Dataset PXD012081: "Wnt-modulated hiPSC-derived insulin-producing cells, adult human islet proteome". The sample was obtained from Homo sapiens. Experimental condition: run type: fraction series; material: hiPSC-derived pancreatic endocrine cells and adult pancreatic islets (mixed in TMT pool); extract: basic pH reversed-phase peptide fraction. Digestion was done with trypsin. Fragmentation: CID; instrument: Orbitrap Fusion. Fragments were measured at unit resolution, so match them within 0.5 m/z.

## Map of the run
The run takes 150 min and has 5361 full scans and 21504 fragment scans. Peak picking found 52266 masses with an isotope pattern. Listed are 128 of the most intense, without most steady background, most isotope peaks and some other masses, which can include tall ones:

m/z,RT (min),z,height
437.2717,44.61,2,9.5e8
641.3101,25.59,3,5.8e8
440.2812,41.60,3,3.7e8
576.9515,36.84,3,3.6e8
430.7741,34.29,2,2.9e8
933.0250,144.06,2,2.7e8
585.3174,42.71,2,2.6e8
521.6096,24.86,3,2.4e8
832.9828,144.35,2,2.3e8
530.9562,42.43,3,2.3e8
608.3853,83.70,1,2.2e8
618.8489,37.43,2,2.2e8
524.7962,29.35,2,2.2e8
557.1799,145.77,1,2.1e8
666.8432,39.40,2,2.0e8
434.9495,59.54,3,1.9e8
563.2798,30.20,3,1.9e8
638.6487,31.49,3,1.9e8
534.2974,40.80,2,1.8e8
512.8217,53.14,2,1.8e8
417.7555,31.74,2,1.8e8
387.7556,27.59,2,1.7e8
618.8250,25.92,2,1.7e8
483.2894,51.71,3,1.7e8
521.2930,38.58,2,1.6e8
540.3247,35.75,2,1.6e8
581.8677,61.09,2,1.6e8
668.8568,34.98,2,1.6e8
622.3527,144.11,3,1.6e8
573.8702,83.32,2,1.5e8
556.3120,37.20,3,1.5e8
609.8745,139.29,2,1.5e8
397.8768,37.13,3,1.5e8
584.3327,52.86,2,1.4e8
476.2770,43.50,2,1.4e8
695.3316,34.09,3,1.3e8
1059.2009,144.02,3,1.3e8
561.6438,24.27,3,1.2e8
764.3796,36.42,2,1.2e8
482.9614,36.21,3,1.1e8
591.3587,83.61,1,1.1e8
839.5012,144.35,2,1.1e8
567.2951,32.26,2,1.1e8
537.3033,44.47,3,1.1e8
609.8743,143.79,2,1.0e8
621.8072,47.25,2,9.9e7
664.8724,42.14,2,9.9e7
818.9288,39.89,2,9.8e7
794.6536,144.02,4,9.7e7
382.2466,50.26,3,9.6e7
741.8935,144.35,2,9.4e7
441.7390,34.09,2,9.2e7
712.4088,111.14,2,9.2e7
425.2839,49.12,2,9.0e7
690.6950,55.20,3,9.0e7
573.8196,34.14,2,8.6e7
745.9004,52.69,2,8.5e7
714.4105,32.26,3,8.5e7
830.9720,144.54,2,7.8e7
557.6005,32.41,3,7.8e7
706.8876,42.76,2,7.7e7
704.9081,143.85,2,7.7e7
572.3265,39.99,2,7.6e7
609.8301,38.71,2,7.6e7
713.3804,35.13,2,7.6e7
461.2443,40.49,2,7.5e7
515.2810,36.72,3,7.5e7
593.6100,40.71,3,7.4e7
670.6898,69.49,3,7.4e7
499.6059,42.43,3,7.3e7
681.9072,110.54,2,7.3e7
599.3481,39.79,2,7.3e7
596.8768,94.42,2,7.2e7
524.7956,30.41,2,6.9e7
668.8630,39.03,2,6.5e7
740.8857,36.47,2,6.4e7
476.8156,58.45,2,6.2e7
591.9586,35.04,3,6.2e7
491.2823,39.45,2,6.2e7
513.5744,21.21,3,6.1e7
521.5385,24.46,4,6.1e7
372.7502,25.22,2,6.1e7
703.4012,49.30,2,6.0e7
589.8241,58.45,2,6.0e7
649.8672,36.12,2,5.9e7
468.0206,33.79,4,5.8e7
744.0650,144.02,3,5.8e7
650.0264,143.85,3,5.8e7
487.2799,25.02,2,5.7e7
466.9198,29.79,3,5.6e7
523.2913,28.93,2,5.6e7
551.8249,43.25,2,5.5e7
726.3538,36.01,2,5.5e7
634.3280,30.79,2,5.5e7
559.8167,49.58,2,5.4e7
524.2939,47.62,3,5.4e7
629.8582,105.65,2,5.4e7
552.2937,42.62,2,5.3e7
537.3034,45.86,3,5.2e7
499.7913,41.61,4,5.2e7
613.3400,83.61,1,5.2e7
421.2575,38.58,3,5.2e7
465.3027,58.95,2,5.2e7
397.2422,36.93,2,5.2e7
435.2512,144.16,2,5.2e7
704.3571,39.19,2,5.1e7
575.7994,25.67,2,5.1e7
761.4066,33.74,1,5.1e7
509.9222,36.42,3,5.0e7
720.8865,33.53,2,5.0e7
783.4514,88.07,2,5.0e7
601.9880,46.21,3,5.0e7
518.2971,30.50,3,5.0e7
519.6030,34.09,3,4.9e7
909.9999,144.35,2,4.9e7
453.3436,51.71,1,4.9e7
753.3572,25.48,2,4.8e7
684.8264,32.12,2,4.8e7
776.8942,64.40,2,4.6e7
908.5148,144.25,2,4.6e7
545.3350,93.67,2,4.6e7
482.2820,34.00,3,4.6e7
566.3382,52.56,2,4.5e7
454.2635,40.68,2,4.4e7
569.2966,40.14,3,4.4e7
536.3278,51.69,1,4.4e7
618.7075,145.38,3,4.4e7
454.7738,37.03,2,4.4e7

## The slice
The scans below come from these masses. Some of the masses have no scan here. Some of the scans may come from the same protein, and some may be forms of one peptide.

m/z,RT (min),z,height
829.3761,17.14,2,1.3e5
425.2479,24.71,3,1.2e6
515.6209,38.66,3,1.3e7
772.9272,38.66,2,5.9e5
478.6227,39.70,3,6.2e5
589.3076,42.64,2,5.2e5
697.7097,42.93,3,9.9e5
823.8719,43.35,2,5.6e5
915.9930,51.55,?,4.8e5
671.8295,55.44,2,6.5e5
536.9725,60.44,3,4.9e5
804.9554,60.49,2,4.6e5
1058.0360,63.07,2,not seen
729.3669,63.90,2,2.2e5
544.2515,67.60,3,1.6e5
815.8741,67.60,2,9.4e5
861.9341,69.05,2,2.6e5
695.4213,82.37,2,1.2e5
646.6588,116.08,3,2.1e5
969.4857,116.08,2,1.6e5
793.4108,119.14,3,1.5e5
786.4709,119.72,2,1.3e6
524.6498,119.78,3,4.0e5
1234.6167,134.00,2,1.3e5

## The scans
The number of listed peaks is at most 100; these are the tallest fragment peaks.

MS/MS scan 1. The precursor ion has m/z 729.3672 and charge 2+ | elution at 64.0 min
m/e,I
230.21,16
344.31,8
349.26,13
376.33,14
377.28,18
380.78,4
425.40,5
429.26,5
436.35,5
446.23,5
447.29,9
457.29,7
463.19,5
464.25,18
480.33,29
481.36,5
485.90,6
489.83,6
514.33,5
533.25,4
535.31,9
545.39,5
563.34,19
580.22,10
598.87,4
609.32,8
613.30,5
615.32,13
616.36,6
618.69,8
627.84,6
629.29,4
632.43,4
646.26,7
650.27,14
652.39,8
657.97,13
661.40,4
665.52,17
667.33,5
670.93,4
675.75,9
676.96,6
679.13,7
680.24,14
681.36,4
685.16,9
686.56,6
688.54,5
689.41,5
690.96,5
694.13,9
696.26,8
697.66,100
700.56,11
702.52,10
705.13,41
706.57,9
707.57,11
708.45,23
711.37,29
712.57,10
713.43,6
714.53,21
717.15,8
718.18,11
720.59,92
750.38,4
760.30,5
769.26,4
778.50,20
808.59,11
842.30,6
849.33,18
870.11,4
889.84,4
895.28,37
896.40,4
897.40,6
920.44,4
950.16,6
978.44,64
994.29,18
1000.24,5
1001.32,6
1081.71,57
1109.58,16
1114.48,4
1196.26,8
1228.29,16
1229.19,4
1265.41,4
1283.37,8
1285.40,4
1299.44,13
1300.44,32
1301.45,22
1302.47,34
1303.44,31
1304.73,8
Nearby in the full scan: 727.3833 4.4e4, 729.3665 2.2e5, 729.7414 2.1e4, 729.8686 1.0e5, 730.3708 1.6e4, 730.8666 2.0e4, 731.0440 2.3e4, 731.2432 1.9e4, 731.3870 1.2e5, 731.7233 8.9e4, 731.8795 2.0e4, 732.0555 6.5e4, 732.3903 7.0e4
Candidate: [+229.1629]-FSVSQAEMSSR
Estimated confidence: 0.99
Protein: ATP-binding cassette sub-family F member 1 (ABCF1, Q8NE71)
Explained peaks: precursor-H2O²⁺ 720.59; b7 978.44; y10 1081.71; y8 895.28; y4 480.33; b5 778.50; b3 563.34; b6 849.33; b2 464.25; y9 994.29; b1 377.28; b8 1109.58; b4 650.27; y6 680.24; y3 or a1 349.26; y7 808.59; a3 535.31; y5 609.32; y4 M+1 481.36; b2-H2O 446.23; b3-H2O 545.39; y4-NH3 463.19; b5-H2O 760.30; a2 436.35; a5 750.38; b4-H2O 632.43; y8 M+1 896.40; y6 M+1 681.36

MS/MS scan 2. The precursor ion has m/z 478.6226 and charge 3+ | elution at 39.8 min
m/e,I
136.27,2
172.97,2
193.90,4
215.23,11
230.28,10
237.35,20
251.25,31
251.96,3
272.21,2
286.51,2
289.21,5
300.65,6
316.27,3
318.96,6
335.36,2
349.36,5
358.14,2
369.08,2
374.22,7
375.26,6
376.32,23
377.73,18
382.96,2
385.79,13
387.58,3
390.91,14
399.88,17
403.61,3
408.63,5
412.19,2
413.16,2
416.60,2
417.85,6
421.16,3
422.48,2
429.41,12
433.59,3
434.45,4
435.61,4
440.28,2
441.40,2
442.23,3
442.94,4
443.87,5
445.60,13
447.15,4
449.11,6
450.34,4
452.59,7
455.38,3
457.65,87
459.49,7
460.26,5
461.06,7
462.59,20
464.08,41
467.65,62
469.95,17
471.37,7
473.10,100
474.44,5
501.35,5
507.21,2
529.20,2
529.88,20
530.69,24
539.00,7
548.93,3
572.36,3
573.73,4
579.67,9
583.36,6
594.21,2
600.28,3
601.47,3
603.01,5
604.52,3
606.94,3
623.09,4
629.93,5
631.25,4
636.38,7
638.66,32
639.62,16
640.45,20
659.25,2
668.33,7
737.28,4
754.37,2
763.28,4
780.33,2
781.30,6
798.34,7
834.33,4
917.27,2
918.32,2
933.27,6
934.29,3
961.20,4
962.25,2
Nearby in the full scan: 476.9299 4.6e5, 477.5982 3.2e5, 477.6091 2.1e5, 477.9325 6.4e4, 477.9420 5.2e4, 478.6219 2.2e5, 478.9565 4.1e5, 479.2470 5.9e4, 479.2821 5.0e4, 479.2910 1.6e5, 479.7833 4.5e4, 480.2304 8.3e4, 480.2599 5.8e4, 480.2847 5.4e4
Candidate: [+229.1629]-RDVPTYPK[+229.1629]
Estimated confidence: 0.99
Protein: High affinity cGMP-specific 3',5'-cyclic phosphodiesterase 9A (PDE9A, O76083)
Explained peaks: y2 or a2 473.10; y6²⁺ 467.65; b2²⁺ 251.25; y1 376.32; y2²⁺ 237.35; b7²⁺ 529.88; b5²⁺ 399.88; b5-H2O²⁺ or b5-NH3²⁺ 390.91; b5 798.34; y5 834.33; y4 737.28; b3 600.28

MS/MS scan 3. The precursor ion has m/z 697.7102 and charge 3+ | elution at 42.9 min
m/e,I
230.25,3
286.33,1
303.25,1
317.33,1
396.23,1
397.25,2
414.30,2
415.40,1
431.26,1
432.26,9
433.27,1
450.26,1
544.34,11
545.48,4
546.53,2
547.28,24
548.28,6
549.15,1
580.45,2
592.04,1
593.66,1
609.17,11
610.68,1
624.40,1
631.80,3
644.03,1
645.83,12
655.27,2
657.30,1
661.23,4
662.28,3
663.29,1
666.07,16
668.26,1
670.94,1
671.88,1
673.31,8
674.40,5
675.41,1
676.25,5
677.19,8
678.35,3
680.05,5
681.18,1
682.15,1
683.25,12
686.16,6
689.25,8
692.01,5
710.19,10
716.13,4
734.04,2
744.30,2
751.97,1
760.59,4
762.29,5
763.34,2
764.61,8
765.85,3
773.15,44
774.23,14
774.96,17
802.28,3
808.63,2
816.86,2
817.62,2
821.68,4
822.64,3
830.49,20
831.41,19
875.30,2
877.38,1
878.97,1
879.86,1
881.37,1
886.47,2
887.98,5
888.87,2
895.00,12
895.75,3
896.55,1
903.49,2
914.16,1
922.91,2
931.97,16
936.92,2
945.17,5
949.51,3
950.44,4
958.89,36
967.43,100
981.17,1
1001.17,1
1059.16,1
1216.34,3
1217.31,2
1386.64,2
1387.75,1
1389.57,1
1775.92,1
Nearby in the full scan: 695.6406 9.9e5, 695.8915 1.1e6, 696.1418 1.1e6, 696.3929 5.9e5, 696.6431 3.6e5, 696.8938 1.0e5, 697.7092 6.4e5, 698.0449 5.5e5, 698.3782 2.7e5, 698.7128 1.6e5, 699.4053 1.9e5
Candidate: [+229.1629]-SDDNTIGK[+229.1629]EEIQQR
Estimated confidence: 0.99
Protein: Spectrin alpha chain, non-erythrocytic 1 (SPTAN1, Q13813)
Explained peaks: y11²⁺ 773.15; b13²⁺ 958.89; b3 547.28; y12²⁺ 830.49; b8²⁺ 645.83; b12²⁺ 895.00; y4 544.34; y8²⁺ 609.17; b9²⁺ 710.19; b2 432.26; y5 673.31; b3 M+1 548.28; b5 762.29; precursor-H2O³⁺ 692.01; y13²⁺ 887.98; y4 M+1 545.48; y10²⁺ 716.13; b4 661.23; y6 802.28; b6 875.30; b5 M+1 763.34; b2 M+1 433.27

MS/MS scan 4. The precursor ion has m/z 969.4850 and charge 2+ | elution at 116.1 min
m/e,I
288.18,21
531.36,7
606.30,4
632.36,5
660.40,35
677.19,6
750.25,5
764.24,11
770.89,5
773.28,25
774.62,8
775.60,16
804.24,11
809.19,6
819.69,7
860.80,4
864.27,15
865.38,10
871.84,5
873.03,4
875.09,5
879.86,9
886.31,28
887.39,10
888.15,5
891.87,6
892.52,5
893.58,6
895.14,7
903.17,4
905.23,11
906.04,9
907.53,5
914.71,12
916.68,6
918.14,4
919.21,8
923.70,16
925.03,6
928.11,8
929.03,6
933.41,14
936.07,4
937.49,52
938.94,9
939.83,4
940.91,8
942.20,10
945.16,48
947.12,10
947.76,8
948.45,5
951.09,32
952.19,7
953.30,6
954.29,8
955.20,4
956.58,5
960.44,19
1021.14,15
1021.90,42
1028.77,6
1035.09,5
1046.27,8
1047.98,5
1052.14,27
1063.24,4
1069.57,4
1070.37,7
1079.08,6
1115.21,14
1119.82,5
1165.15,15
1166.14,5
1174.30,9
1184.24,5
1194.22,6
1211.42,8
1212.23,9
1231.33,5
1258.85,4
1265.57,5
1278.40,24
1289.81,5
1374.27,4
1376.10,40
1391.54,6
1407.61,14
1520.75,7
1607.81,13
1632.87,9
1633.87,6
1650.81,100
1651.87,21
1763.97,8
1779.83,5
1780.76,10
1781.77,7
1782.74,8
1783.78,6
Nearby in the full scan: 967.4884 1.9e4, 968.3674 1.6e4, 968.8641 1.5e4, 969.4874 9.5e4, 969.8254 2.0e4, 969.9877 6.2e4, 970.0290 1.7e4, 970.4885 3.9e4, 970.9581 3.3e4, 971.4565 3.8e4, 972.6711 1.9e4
Candidate: [+229.1629]-TSLELLC[+57.0215]QGC[+57.0215]SGDIR
Estimated confidence: 0.99
Protein: Cell cycle checkpoint protein RAD17 (RAD17, O75943)
Explained peaks: b13 1650.81; b4 660.40; b6 886.31; y9 1052.14; b5 773.28; y11 1278.40; y2 288.18; b13 M+1 1651.87; precursor-H2O²⁺ 960.44; y12 1407.61; y14 1607.81; y14²⁺ 804.24; y7 764.24; b6 M+1 887.39; b8 1174.30; b3 531.36; y13 1520.75; b10 1391.54; a4 632.36

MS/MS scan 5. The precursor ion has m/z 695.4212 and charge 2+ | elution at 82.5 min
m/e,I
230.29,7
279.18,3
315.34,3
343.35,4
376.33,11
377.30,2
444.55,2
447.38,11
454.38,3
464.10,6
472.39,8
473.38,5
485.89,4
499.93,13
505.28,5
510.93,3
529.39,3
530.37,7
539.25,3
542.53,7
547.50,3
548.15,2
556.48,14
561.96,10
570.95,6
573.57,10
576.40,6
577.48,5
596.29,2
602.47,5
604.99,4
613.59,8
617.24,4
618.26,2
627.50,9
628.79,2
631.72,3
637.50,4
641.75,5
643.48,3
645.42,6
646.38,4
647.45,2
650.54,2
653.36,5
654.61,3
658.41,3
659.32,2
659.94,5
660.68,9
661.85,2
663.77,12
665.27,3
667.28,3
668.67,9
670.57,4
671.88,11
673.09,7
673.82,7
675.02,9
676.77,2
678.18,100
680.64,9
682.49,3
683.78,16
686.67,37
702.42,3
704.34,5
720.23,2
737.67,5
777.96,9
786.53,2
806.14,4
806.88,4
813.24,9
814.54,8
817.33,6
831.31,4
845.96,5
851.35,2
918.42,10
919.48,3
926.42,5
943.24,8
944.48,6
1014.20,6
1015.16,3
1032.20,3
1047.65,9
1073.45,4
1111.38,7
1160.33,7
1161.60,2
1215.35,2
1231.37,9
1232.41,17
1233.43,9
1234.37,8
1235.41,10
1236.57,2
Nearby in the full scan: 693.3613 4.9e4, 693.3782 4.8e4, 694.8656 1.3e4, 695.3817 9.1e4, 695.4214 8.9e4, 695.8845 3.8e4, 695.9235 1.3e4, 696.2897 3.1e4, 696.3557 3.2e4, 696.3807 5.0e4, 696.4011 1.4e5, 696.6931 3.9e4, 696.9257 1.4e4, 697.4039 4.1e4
Candidate: [+229.1629]-LETLQEAK[+229.1629]
Estimated confidence: 0.99
Protein: Protein Shroom3 (SHROOM3, Q8TF72)
Explained peaks: precursor-H2O²⁺ 686.67; y1 376.33; y2 447.38; b3 573.57; y7 1047.65; b5 814.54; b2 472.39; y3 576.40; b1 343.35; a1 315.34; b2-H2O 454.38; a5 786.53; y1 M+1 377.30

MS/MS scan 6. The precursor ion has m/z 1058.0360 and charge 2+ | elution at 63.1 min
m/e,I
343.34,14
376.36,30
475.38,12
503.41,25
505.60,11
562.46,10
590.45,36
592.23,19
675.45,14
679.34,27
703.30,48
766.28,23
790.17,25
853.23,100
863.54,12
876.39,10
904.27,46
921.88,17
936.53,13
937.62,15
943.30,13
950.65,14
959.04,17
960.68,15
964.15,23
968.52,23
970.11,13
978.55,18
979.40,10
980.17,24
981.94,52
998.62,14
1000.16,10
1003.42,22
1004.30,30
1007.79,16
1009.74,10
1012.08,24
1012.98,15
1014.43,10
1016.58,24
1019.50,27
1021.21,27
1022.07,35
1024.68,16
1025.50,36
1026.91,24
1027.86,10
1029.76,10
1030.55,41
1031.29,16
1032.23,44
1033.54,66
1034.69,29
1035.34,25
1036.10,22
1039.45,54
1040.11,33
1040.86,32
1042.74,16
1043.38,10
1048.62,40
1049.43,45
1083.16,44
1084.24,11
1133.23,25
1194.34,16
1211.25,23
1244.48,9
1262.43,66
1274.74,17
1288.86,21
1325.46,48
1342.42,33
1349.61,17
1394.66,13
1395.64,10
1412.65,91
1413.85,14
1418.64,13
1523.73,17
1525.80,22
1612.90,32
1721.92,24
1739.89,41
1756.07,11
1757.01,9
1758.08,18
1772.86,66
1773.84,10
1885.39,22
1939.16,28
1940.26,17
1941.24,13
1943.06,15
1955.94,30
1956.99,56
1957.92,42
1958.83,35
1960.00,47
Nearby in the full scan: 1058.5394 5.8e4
Candidate: [+229.1629]-LC[+57.0215]SLSNQTESSSSEK[+229.1629]
Estimated confidence: 0.99
Protein: Probable E3 ubiquitin-protein ligase HECTD4 (HECTD4, Q9Y4D8)
Explained peaks: y6 853.23; y11 1412.65; b9 1262.43; y14 1772.86; y10 1325.46; b4 703.30; b6 904.27; y8 1083.16; b7 1032.23; precursor-H2O²⁺ 1048.62; y13 1612.90; y1 376.36; y4 679.34; b5 790.17; b8 1133.23; y5 766.28; y9 1211.25; y12 1525.80; y3 592.23; b12 1523.73; b10 1349.61; y9-NH3 1194.34; b11-H2O 1418.64; y8 M+1 1084.24; y14 M+1 1773.84; a6 876.39; b7-H2O 1014.43; b9-H2O 1244.48

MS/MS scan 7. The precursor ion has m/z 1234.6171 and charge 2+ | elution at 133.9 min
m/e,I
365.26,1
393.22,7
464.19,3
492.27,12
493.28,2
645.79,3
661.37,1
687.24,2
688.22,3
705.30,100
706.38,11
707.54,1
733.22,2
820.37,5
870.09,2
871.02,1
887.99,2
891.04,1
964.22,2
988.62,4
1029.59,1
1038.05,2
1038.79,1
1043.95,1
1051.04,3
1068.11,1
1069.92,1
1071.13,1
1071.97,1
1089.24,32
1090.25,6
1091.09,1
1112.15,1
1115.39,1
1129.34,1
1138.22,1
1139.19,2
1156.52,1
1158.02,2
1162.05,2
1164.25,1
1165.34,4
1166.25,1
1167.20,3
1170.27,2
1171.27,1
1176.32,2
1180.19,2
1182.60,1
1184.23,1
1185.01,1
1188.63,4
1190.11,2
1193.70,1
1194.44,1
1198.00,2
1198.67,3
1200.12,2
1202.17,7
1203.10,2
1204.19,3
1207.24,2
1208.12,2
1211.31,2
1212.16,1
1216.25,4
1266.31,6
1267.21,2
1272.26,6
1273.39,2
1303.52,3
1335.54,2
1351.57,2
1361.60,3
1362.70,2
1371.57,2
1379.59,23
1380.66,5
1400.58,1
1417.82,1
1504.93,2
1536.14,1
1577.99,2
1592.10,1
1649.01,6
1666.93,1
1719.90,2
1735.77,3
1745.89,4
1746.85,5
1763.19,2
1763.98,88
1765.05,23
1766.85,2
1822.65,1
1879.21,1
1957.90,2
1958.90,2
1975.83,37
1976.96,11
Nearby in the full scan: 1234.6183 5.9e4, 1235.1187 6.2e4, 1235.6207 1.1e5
Candidate: [+229.1629]-YVPGSSGSSNTLPTADPFTGAGR
Estimated confidence: 0.99
Protein: Phospholipase A-2-activating protein (PLAA, Q9Y263)
Explained peaks: y7 705.30; b16 1763.98; y11 1089.24; b12 1379.59; b16 M+1 1765.05; b2 492.27; y7 M+1 706.38; b1 393.22; y11 M+1 1090.25; b16-NH3 1746.85; b12 M+1 1380.66; b16-H2O 1745.89; b10 1165.34; a2 464.19; y18 1735.77; y7-NH3 688.22; b12-H2O 1361.60; y13 1303.52; a12 1351.57; b2 M+1 493.28; b10 M+1 1166.25

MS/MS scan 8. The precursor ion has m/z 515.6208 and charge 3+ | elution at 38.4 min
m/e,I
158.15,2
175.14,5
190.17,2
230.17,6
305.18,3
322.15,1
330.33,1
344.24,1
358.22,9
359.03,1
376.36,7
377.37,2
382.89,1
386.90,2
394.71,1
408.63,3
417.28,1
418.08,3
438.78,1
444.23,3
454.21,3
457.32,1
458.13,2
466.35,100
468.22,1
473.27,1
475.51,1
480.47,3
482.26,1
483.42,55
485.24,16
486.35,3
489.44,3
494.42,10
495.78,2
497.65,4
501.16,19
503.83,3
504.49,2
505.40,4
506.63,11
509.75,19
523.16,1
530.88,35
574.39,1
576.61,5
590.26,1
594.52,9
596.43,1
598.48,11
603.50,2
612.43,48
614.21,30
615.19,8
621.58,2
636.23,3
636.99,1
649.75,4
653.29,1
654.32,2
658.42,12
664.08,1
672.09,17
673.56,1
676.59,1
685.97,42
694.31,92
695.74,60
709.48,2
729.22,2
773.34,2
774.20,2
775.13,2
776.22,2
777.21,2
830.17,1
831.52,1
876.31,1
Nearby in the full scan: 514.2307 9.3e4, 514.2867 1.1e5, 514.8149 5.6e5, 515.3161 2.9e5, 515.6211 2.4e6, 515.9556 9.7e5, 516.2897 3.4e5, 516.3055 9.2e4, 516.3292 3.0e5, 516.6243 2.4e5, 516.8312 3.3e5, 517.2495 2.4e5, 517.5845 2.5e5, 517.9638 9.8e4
Candidate: [+229.1629]-QK[+229.1629]TDEYFR
Estimated confidence: 0.99
Protein: TBC1 domain family member 15 (TBC1D15, Q8TC07)
Explained peaks: b4²⁺ 466.35; b6²⁺ 612.43; b7²⁺ 685.97; b5²⁺ 530.88; y4 614.21; precursor-H2O³⁺ 509.75; y3 485.24; y7²⁺ 594.52; b1 358.22; y4 M+1 615.19; y1 175.14; y3 M+1 486.35; y2-NH3 305.18; b1 M+1 359.03

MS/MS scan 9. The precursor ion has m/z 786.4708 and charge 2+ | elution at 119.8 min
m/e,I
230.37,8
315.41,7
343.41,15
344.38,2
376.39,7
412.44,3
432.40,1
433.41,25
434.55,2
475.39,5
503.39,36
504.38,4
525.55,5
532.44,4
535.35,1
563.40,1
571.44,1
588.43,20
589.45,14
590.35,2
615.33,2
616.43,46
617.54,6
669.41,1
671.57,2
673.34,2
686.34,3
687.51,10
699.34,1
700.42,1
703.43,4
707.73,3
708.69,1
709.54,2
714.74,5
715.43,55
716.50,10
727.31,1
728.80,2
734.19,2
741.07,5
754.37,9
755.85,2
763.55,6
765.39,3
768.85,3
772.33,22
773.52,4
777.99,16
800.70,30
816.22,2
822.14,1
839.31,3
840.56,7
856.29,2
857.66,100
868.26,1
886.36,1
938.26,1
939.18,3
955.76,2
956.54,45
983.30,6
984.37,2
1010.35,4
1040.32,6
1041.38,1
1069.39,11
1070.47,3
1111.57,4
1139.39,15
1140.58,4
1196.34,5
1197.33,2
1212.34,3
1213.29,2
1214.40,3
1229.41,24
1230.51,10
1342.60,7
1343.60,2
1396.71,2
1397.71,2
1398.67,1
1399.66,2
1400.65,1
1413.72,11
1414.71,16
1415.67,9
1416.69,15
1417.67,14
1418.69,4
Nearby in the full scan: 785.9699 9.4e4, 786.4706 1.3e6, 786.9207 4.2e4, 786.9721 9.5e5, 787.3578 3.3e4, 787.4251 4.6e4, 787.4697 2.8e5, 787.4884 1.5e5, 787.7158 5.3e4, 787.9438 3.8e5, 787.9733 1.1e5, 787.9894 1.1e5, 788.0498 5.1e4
Candidate: [+229.1629]-IC[+57.0215]IVGPNGVGK[+229.1629]
Estimated confidence: 0.99
Protein: ATP-binding cassette sub-family F member 1 (ABCF1, Q8NE71)
Explained peaks: y7 857.66; b4 715.43; b3 616.43; y8 956.54; b2 503.39; y6 800.70; y2 433.41; b5 772.33; a3 588.43; b1 343.41; a4 687.51; b4 M+1 716.50; b5-H2O 754.37; a1 315.41; y1 376.39; y7-NH3 840.56; b3 M+1 617.54; a2 475.39; b5 M+1 773.52; y3 532.44; y5 703.43; b2 M+1 504.38; y5-NH3 686.34; y10²⁺ 615.33; y2 M+1 434.55

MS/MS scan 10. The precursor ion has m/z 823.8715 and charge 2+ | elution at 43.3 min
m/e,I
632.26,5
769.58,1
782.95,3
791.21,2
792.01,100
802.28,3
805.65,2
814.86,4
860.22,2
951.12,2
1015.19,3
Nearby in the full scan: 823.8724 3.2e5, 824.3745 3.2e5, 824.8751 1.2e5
Candidate: [+229.1629]-TGEDVEM[+15.9949]AC[+57.0215]SFR
Estimated confidence: 0.60
Protein: V-set and transmembrane domain-containing protein 2-like protein (VSTM2L, Q96N03), if the peptide is right
Explained peaks: b4 632.26; precursor-H2O²⁺ 814.86; y8 1015.19; b6 860.22

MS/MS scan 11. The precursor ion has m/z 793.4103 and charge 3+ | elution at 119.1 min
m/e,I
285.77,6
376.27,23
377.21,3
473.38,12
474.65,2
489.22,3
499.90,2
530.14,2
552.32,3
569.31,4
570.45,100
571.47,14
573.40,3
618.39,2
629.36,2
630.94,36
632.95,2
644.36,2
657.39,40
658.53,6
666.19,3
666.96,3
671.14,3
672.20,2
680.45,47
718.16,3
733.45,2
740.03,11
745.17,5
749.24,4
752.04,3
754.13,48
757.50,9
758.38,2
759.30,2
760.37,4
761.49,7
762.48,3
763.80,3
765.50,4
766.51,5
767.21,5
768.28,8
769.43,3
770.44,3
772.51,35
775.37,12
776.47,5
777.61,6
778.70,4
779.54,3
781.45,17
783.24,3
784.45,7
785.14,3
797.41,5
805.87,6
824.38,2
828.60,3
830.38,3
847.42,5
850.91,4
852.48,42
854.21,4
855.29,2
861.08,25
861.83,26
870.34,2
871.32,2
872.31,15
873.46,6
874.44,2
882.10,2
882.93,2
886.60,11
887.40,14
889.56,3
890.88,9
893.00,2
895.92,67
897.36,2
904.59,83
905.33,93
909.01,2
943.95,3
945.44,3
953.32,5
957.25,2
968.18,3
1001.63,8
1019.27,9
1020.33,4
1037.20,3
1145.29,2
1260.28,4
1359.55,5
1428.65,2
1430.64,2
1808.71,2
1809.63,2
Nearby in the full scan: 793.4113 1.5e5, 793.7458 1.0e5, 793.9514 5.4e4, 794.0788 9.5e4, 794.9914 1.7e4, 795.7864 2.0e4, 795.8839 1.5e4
Candidate: [+229.1629]-YHNQPEFDVFSQSPPK[+229.1629]
Estimated confidence: 0.99
Protein: Zinc finger protein 462 (ZNF462, Q96JM2)
Explained peaks: y3 570.45; b13²⁺ 905.33; b13-H2O²⁺ 895.92; b10²⁺ 754.13; b9²⁺ 680.45; b12-H2O²⁺ or b5-NH3 852.48; y4 657.39; b8²⁺ 630.94; b4 772.51; b12²⁺ 861.83; y1 376.27; y6 872.31; y3 M+1 571.47; y2 473.38; y7 1019.27; y5-NH3 768.28; y7-H2O 1001.63; y4 M+1 658.53; y6 M+1 873.46; b11²⁺ 797.41; b9 1359.55; y7 M+1 1020.33; y5-NH3 M+1 769.43; y1 M+1 377.21; y3-H2O 552.32; b13 1808.71; b3 644.36; b13 M+1 1809.63

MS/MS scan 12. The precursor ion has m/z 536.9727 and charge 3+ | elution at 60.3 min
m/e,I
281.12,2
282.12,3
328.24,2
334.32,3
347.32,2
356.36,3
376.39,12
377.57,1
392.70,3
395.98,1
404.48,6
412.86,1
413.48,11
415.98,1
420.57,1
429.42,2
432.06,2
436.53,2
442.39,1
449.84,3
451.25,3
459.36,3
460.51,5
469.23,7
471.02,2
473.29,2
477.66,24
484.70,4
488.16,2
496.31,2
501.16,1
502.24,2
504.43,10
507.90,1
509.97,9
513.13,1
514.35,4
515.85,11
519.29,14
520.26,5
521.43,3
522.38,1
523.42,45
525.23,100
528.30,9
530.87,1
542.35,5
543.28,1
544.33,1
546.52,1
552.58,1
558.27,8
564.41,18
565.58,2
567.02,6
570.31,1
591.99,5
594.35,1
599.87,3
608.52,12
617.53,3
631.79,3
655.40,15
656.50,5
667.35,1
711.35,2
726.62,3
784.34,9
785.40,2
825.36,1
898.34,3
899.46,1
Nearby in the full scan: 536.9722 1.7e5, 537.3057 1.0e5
Candidate: [+229.1629]-AGAIIENM[+15.9949]STK[+229.1629]
Estimated confidence: 0.99
Protein: Isoform 2 of Protein wntless homolog (WLS, Q5T9L3-2) (or a close relative)
Explained peaks: y7-H2O²⁺ 525.23; b8²⁺ 523.42; y6²⁺ 477.66; y3 564.41; b5 655.40; b10-H2O²⁺ 608.52; y1 376.39; y5²⁺ 413.48; b6 784.34; b5 M+1 656.50; b4 542.35; y2-H2O 459.36; b7²⁺ 449.84; b6 M+1 785.40; y3 M+1 565.58; b4 M+1 543.28; y1 M+1 377.57

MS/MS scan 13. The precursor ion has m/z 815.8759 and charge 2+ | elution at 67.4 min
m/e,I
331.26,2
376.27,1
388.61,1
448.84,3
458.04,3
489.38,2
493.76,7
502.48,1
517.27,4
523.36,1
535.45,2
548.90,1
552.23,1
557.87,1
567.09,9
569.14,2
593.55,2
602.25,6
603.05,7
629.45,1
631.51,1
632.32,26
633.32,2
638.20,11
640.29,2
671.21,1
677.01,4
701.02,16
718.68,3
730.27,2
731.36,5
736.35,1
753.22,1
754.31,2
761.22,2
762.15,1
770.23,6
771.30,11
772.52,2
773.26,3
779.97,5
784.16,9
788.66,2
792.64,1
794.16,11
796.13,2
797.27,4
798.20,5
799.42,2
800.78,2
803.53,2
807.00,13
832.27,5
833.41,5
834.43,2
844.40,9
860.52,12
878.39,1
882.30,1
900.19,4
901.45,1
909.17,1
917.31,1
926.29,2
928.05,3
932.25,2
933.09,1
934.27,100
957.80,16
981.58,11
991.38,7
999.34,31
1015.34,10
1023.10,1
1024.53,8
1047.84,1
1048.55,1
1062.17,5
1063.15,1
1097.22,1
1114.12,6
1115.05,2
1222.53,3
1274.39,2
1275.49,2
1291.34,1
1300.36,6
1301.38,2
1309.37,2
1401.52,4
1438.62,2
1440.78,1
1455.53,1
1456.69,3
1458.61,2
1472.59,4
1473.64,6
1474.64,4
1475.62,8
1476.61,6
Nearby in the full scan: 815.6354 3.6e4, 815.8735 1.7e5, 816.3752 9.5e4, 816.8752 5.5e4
Candidate: [+229.1629]-TGEDVEMAC[+57.0215]SFR
Estimated confidence: 0.99
Protein: V-set and transmembrane domain-containing protein 2-like protein (VSTM2L, Q96N03)
Explained peaks: y8 999.34; b4 632.32; precursor-H2O²⁺ 807.00; b6 860.52; y6 771.30; b7 991.38; y11 1300.36; b5 731.36; b3 517.27; y7 900.19; b11 1456.69; b9 1222.53; y6-NH3 754.31; y5 640.29; b11-H2O 1438.62; b4 M+1 633.32; y11 M+1 1301.38

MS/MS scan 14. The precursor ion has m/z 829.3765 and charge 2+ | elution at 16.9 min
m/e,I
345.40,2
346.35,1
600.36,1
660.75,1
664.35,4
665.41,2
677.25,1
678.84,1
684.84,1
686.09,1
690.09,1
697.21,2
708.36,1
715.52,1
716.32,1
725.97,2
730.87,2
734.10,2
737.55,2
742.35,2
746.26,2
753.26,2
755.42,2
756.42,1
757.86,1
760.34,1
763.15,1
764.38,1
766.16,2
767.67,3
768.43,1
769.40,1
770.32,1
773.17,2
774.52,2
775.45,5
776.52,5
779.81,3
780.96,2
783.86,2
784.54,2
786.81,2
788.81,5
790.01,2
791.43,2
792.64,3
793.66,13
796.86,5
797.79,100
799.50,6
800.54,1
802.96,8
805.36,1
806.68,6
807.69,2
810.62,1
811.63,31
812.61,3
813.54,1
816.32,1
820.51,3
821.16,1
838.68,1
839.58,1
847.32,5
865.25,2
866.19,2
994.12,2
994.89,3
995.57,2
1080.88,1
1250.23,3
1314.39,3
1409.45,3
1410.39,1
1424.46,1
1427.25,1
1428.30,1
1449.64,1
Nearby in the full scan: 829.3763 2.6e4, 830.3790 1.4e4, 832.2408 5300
Candidate: no reliable match

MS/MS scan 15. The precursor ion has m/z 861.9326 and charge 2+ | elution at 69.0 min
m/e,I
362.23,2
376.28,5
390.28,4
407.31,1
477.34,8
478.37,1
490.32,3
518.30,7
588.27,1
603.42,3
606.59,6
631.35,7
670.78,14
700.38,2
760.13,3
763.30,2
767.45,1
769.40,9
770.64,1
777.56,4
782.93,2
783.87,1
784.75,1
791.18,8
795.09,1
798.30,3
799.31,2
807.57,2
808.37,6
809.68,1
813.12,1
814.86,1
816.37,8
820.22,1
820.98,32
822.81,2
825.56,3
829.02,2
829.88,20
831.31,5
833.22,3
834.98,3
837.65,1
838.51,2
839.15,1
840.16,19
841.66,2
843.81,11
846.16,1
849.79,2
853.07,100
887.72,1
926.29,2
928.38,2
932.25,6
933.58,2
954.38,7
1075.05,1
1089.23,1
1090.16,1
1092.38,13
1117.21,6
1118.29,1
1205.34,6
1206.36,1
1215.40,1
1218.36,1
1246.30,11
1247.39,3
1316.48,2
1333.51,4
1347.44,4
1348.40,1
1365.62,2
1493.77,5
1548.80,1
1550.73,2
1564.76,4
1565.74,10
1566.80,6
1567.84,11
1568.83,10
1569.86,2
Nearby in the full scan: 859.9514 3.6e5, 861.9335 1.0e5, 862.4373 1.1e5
Candidate: [+229.1629]-C[+57.0215]QLC[+57.0215]YYETK[+229.1629]
Estimated confidence: 0.99
Protein: Zinc finger protein 462 (ZNF462, Q96JM2)
Explained peaks: precursor-H2O²⁺ 853.07; y6 1092.38; b7 1246.30; y4 769.40; y2 477.34; b4 791.18; b2 518.30; b5 954.38; b3 631.35; y7 1205.34; y5 932.25; b6 1117.21; y1 376.28; y8 1333.51; b8 1347.44; b1 390.28; b7 M+1 1247.39; a2 490.32; a4 763.30; a1 362.23; b6 M+1 1118.29; y7 M+1 1206.36; b8 M+1 1348.40; y2 M+1 478.37

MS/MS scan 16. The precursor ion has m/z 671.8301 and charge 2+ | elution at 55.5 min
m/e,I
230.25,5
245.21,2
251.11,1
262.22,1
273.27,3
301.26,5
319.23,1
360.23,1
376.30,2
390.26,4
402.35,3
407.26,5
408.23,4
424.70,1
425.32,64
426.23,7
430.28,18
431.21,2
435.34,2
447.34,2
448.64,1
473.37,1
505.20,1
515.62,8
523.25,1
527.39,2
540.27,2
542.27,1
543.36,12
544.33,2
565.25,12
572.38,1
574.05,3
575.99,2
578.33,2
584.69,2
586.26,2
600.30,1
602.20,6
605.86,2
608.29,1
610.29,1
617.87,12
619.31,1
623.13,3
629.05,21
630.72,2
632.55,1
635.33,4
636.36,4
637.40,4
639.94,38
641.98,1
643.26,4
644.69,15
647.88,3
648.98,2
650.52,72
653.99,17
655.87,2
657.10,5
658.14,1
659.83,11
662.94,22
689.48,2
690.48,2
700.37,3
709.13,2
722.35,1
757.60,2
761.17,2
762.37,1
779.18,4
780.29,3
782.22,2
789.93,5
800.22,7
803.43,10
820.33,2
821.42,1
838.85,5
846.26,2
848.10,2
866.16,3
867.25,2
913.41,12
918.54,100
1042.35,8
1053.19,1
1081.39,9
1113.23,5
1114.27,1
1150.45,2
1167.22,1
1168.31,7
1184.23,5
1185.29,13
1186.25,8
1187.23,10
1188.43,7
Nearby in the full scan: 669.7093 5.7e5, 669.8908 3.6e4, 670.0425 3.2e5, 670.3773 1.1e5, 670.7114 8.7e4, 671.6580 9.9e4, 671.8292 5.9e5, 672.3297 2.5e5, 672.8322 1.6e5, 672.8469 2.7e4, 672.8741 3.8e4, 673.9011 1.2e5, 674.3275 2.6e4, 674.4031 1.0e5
Candidate: [+229.1629]-AEIEMDYSR
Estimated confidence: 0.99
Protein: SLIT-ROBO Rho GTPase-activating protein 2 (SRGAP2, O75044) (or a close relative)
Explained peaks: b6 918.54; y3 425.32; precursor-H2O²⁺ 662.94; b2 430.28; b3 543.36; y7 913.41; b5 803.43; b7 1081.39; y8 1042.35; y6 800.22; y3 M+1 426.23; b1 301.26; y3-H2O 407.26; a2 402.35; a1 273.27; y4 540.27; y2-NH3 245.21; b8-H2O 1150.45; b2 M+1 431.21; b3 M+1 544.33

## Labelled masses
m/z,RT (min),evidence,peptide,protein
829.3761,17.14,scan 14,not assigned,-
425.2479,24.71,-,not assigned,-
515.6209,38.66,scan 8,[+229.1629]-QK[+229.1629]TDEYFR,TBC1D15
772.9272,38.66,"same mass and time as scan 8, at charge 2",[+229.1629]-QK[+229.1629]TDEYFR,TBC1D15
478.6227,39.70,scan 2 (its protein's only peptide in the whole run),[+229.1629]-RDVPTYPK[+229.1629],PDE9A (rests on one peptide)
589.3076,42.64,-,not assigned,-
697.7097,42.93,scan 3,[+229.1629]-SDDNTIGK[+229.1629]EEIQQR,SPTAN1
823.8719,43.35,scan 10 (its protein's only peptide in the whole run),[+229.1629]-TGEDVEM[+15.9949]AC[+57.0215]SFR (uncertain),"VSTM2L, if the peptide is right (rests on one peptide)"
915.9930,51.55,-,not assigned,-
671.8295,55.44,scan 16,[+229.1629]-AEIEMDYSR,SRGAP2 (or a close relative)
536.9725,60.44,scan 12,[+229.1629]-AGAIIENM[+15.9949]STK[+229.1629],WLS (or a close relative)
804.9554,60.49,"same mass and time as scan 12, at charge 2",[+229.1629]-AGAIIENM[+15.9949]STK[+229.1629],WLS (or a close relative)
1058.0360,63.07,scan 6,[+229.1629]-LC[+57.0215]SLSNQTESSSSEK[+229.1629],HECTD4
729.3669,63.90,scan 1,[+229.1629]-FSVSQAEMSSR,ABCF1
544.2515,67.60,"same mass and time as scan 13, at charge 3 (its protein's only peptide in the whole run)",[+229.1629]-TGEDVEMAC[+57.0215]SFR,VSTM2L (rests on one peptide)
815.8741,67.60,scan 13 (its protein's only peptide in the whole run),[+229.1629]-TGEDVEMAC[+57.0215]SFR,VSTM2L (rests on one peptide)
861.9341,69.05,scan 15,[+229.1629]-C[+57.0215]QLC[+57.0215]YYETK[+229.1629],ZNF462
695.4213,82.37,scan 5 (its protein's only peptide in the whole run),[+229.1629]-LETLQEAK[+229.1629],SHROOM3 (rests on one peptide)
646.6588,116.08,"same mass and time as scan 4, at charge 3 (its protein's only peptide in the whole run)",[+229.1629]-TSLELLC[+57.0215]QGC[+57.0215]SGDIR,RAD17 (rests on one peptide)
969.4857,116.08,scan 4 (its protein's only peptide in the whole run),[+229.1629]-TSLELLC[+57.0215]QGC[+57.0215]SGDIR,RAD17 (rests on one peptide)
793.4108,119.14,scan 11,[+229.1629]-YHNQPEFDVFSQSPPK[+229.1629],ZNF462
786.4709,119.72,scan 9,[+229.1629]-IC[+57.0215]IVGPNGVGK[+229.1629],ABCF1
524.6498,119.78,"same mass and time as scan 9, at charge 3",[+229.1629]-IC[+57.0215]IVGPNGVGK[+229.1629],ABCF1
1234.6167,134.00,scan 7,[+229.1629]-YVPGSSGSSNTLPTADPFTGAGR,PLAA

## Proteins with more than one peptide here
- Scans 1 and 9: 2 peptides of ATP-binding cassette sub-family F member 1 (ABCF1, Q8NE71). These scans cover residues 284-294 and 654-664 of its 845 residues.
- Scans 11 and 15: 2 peptides of Zinc finger protein 462 (ZNF462, Q96JM2). These scans cover residues 1599-1614 and 2330-2338 of its 2506 residues.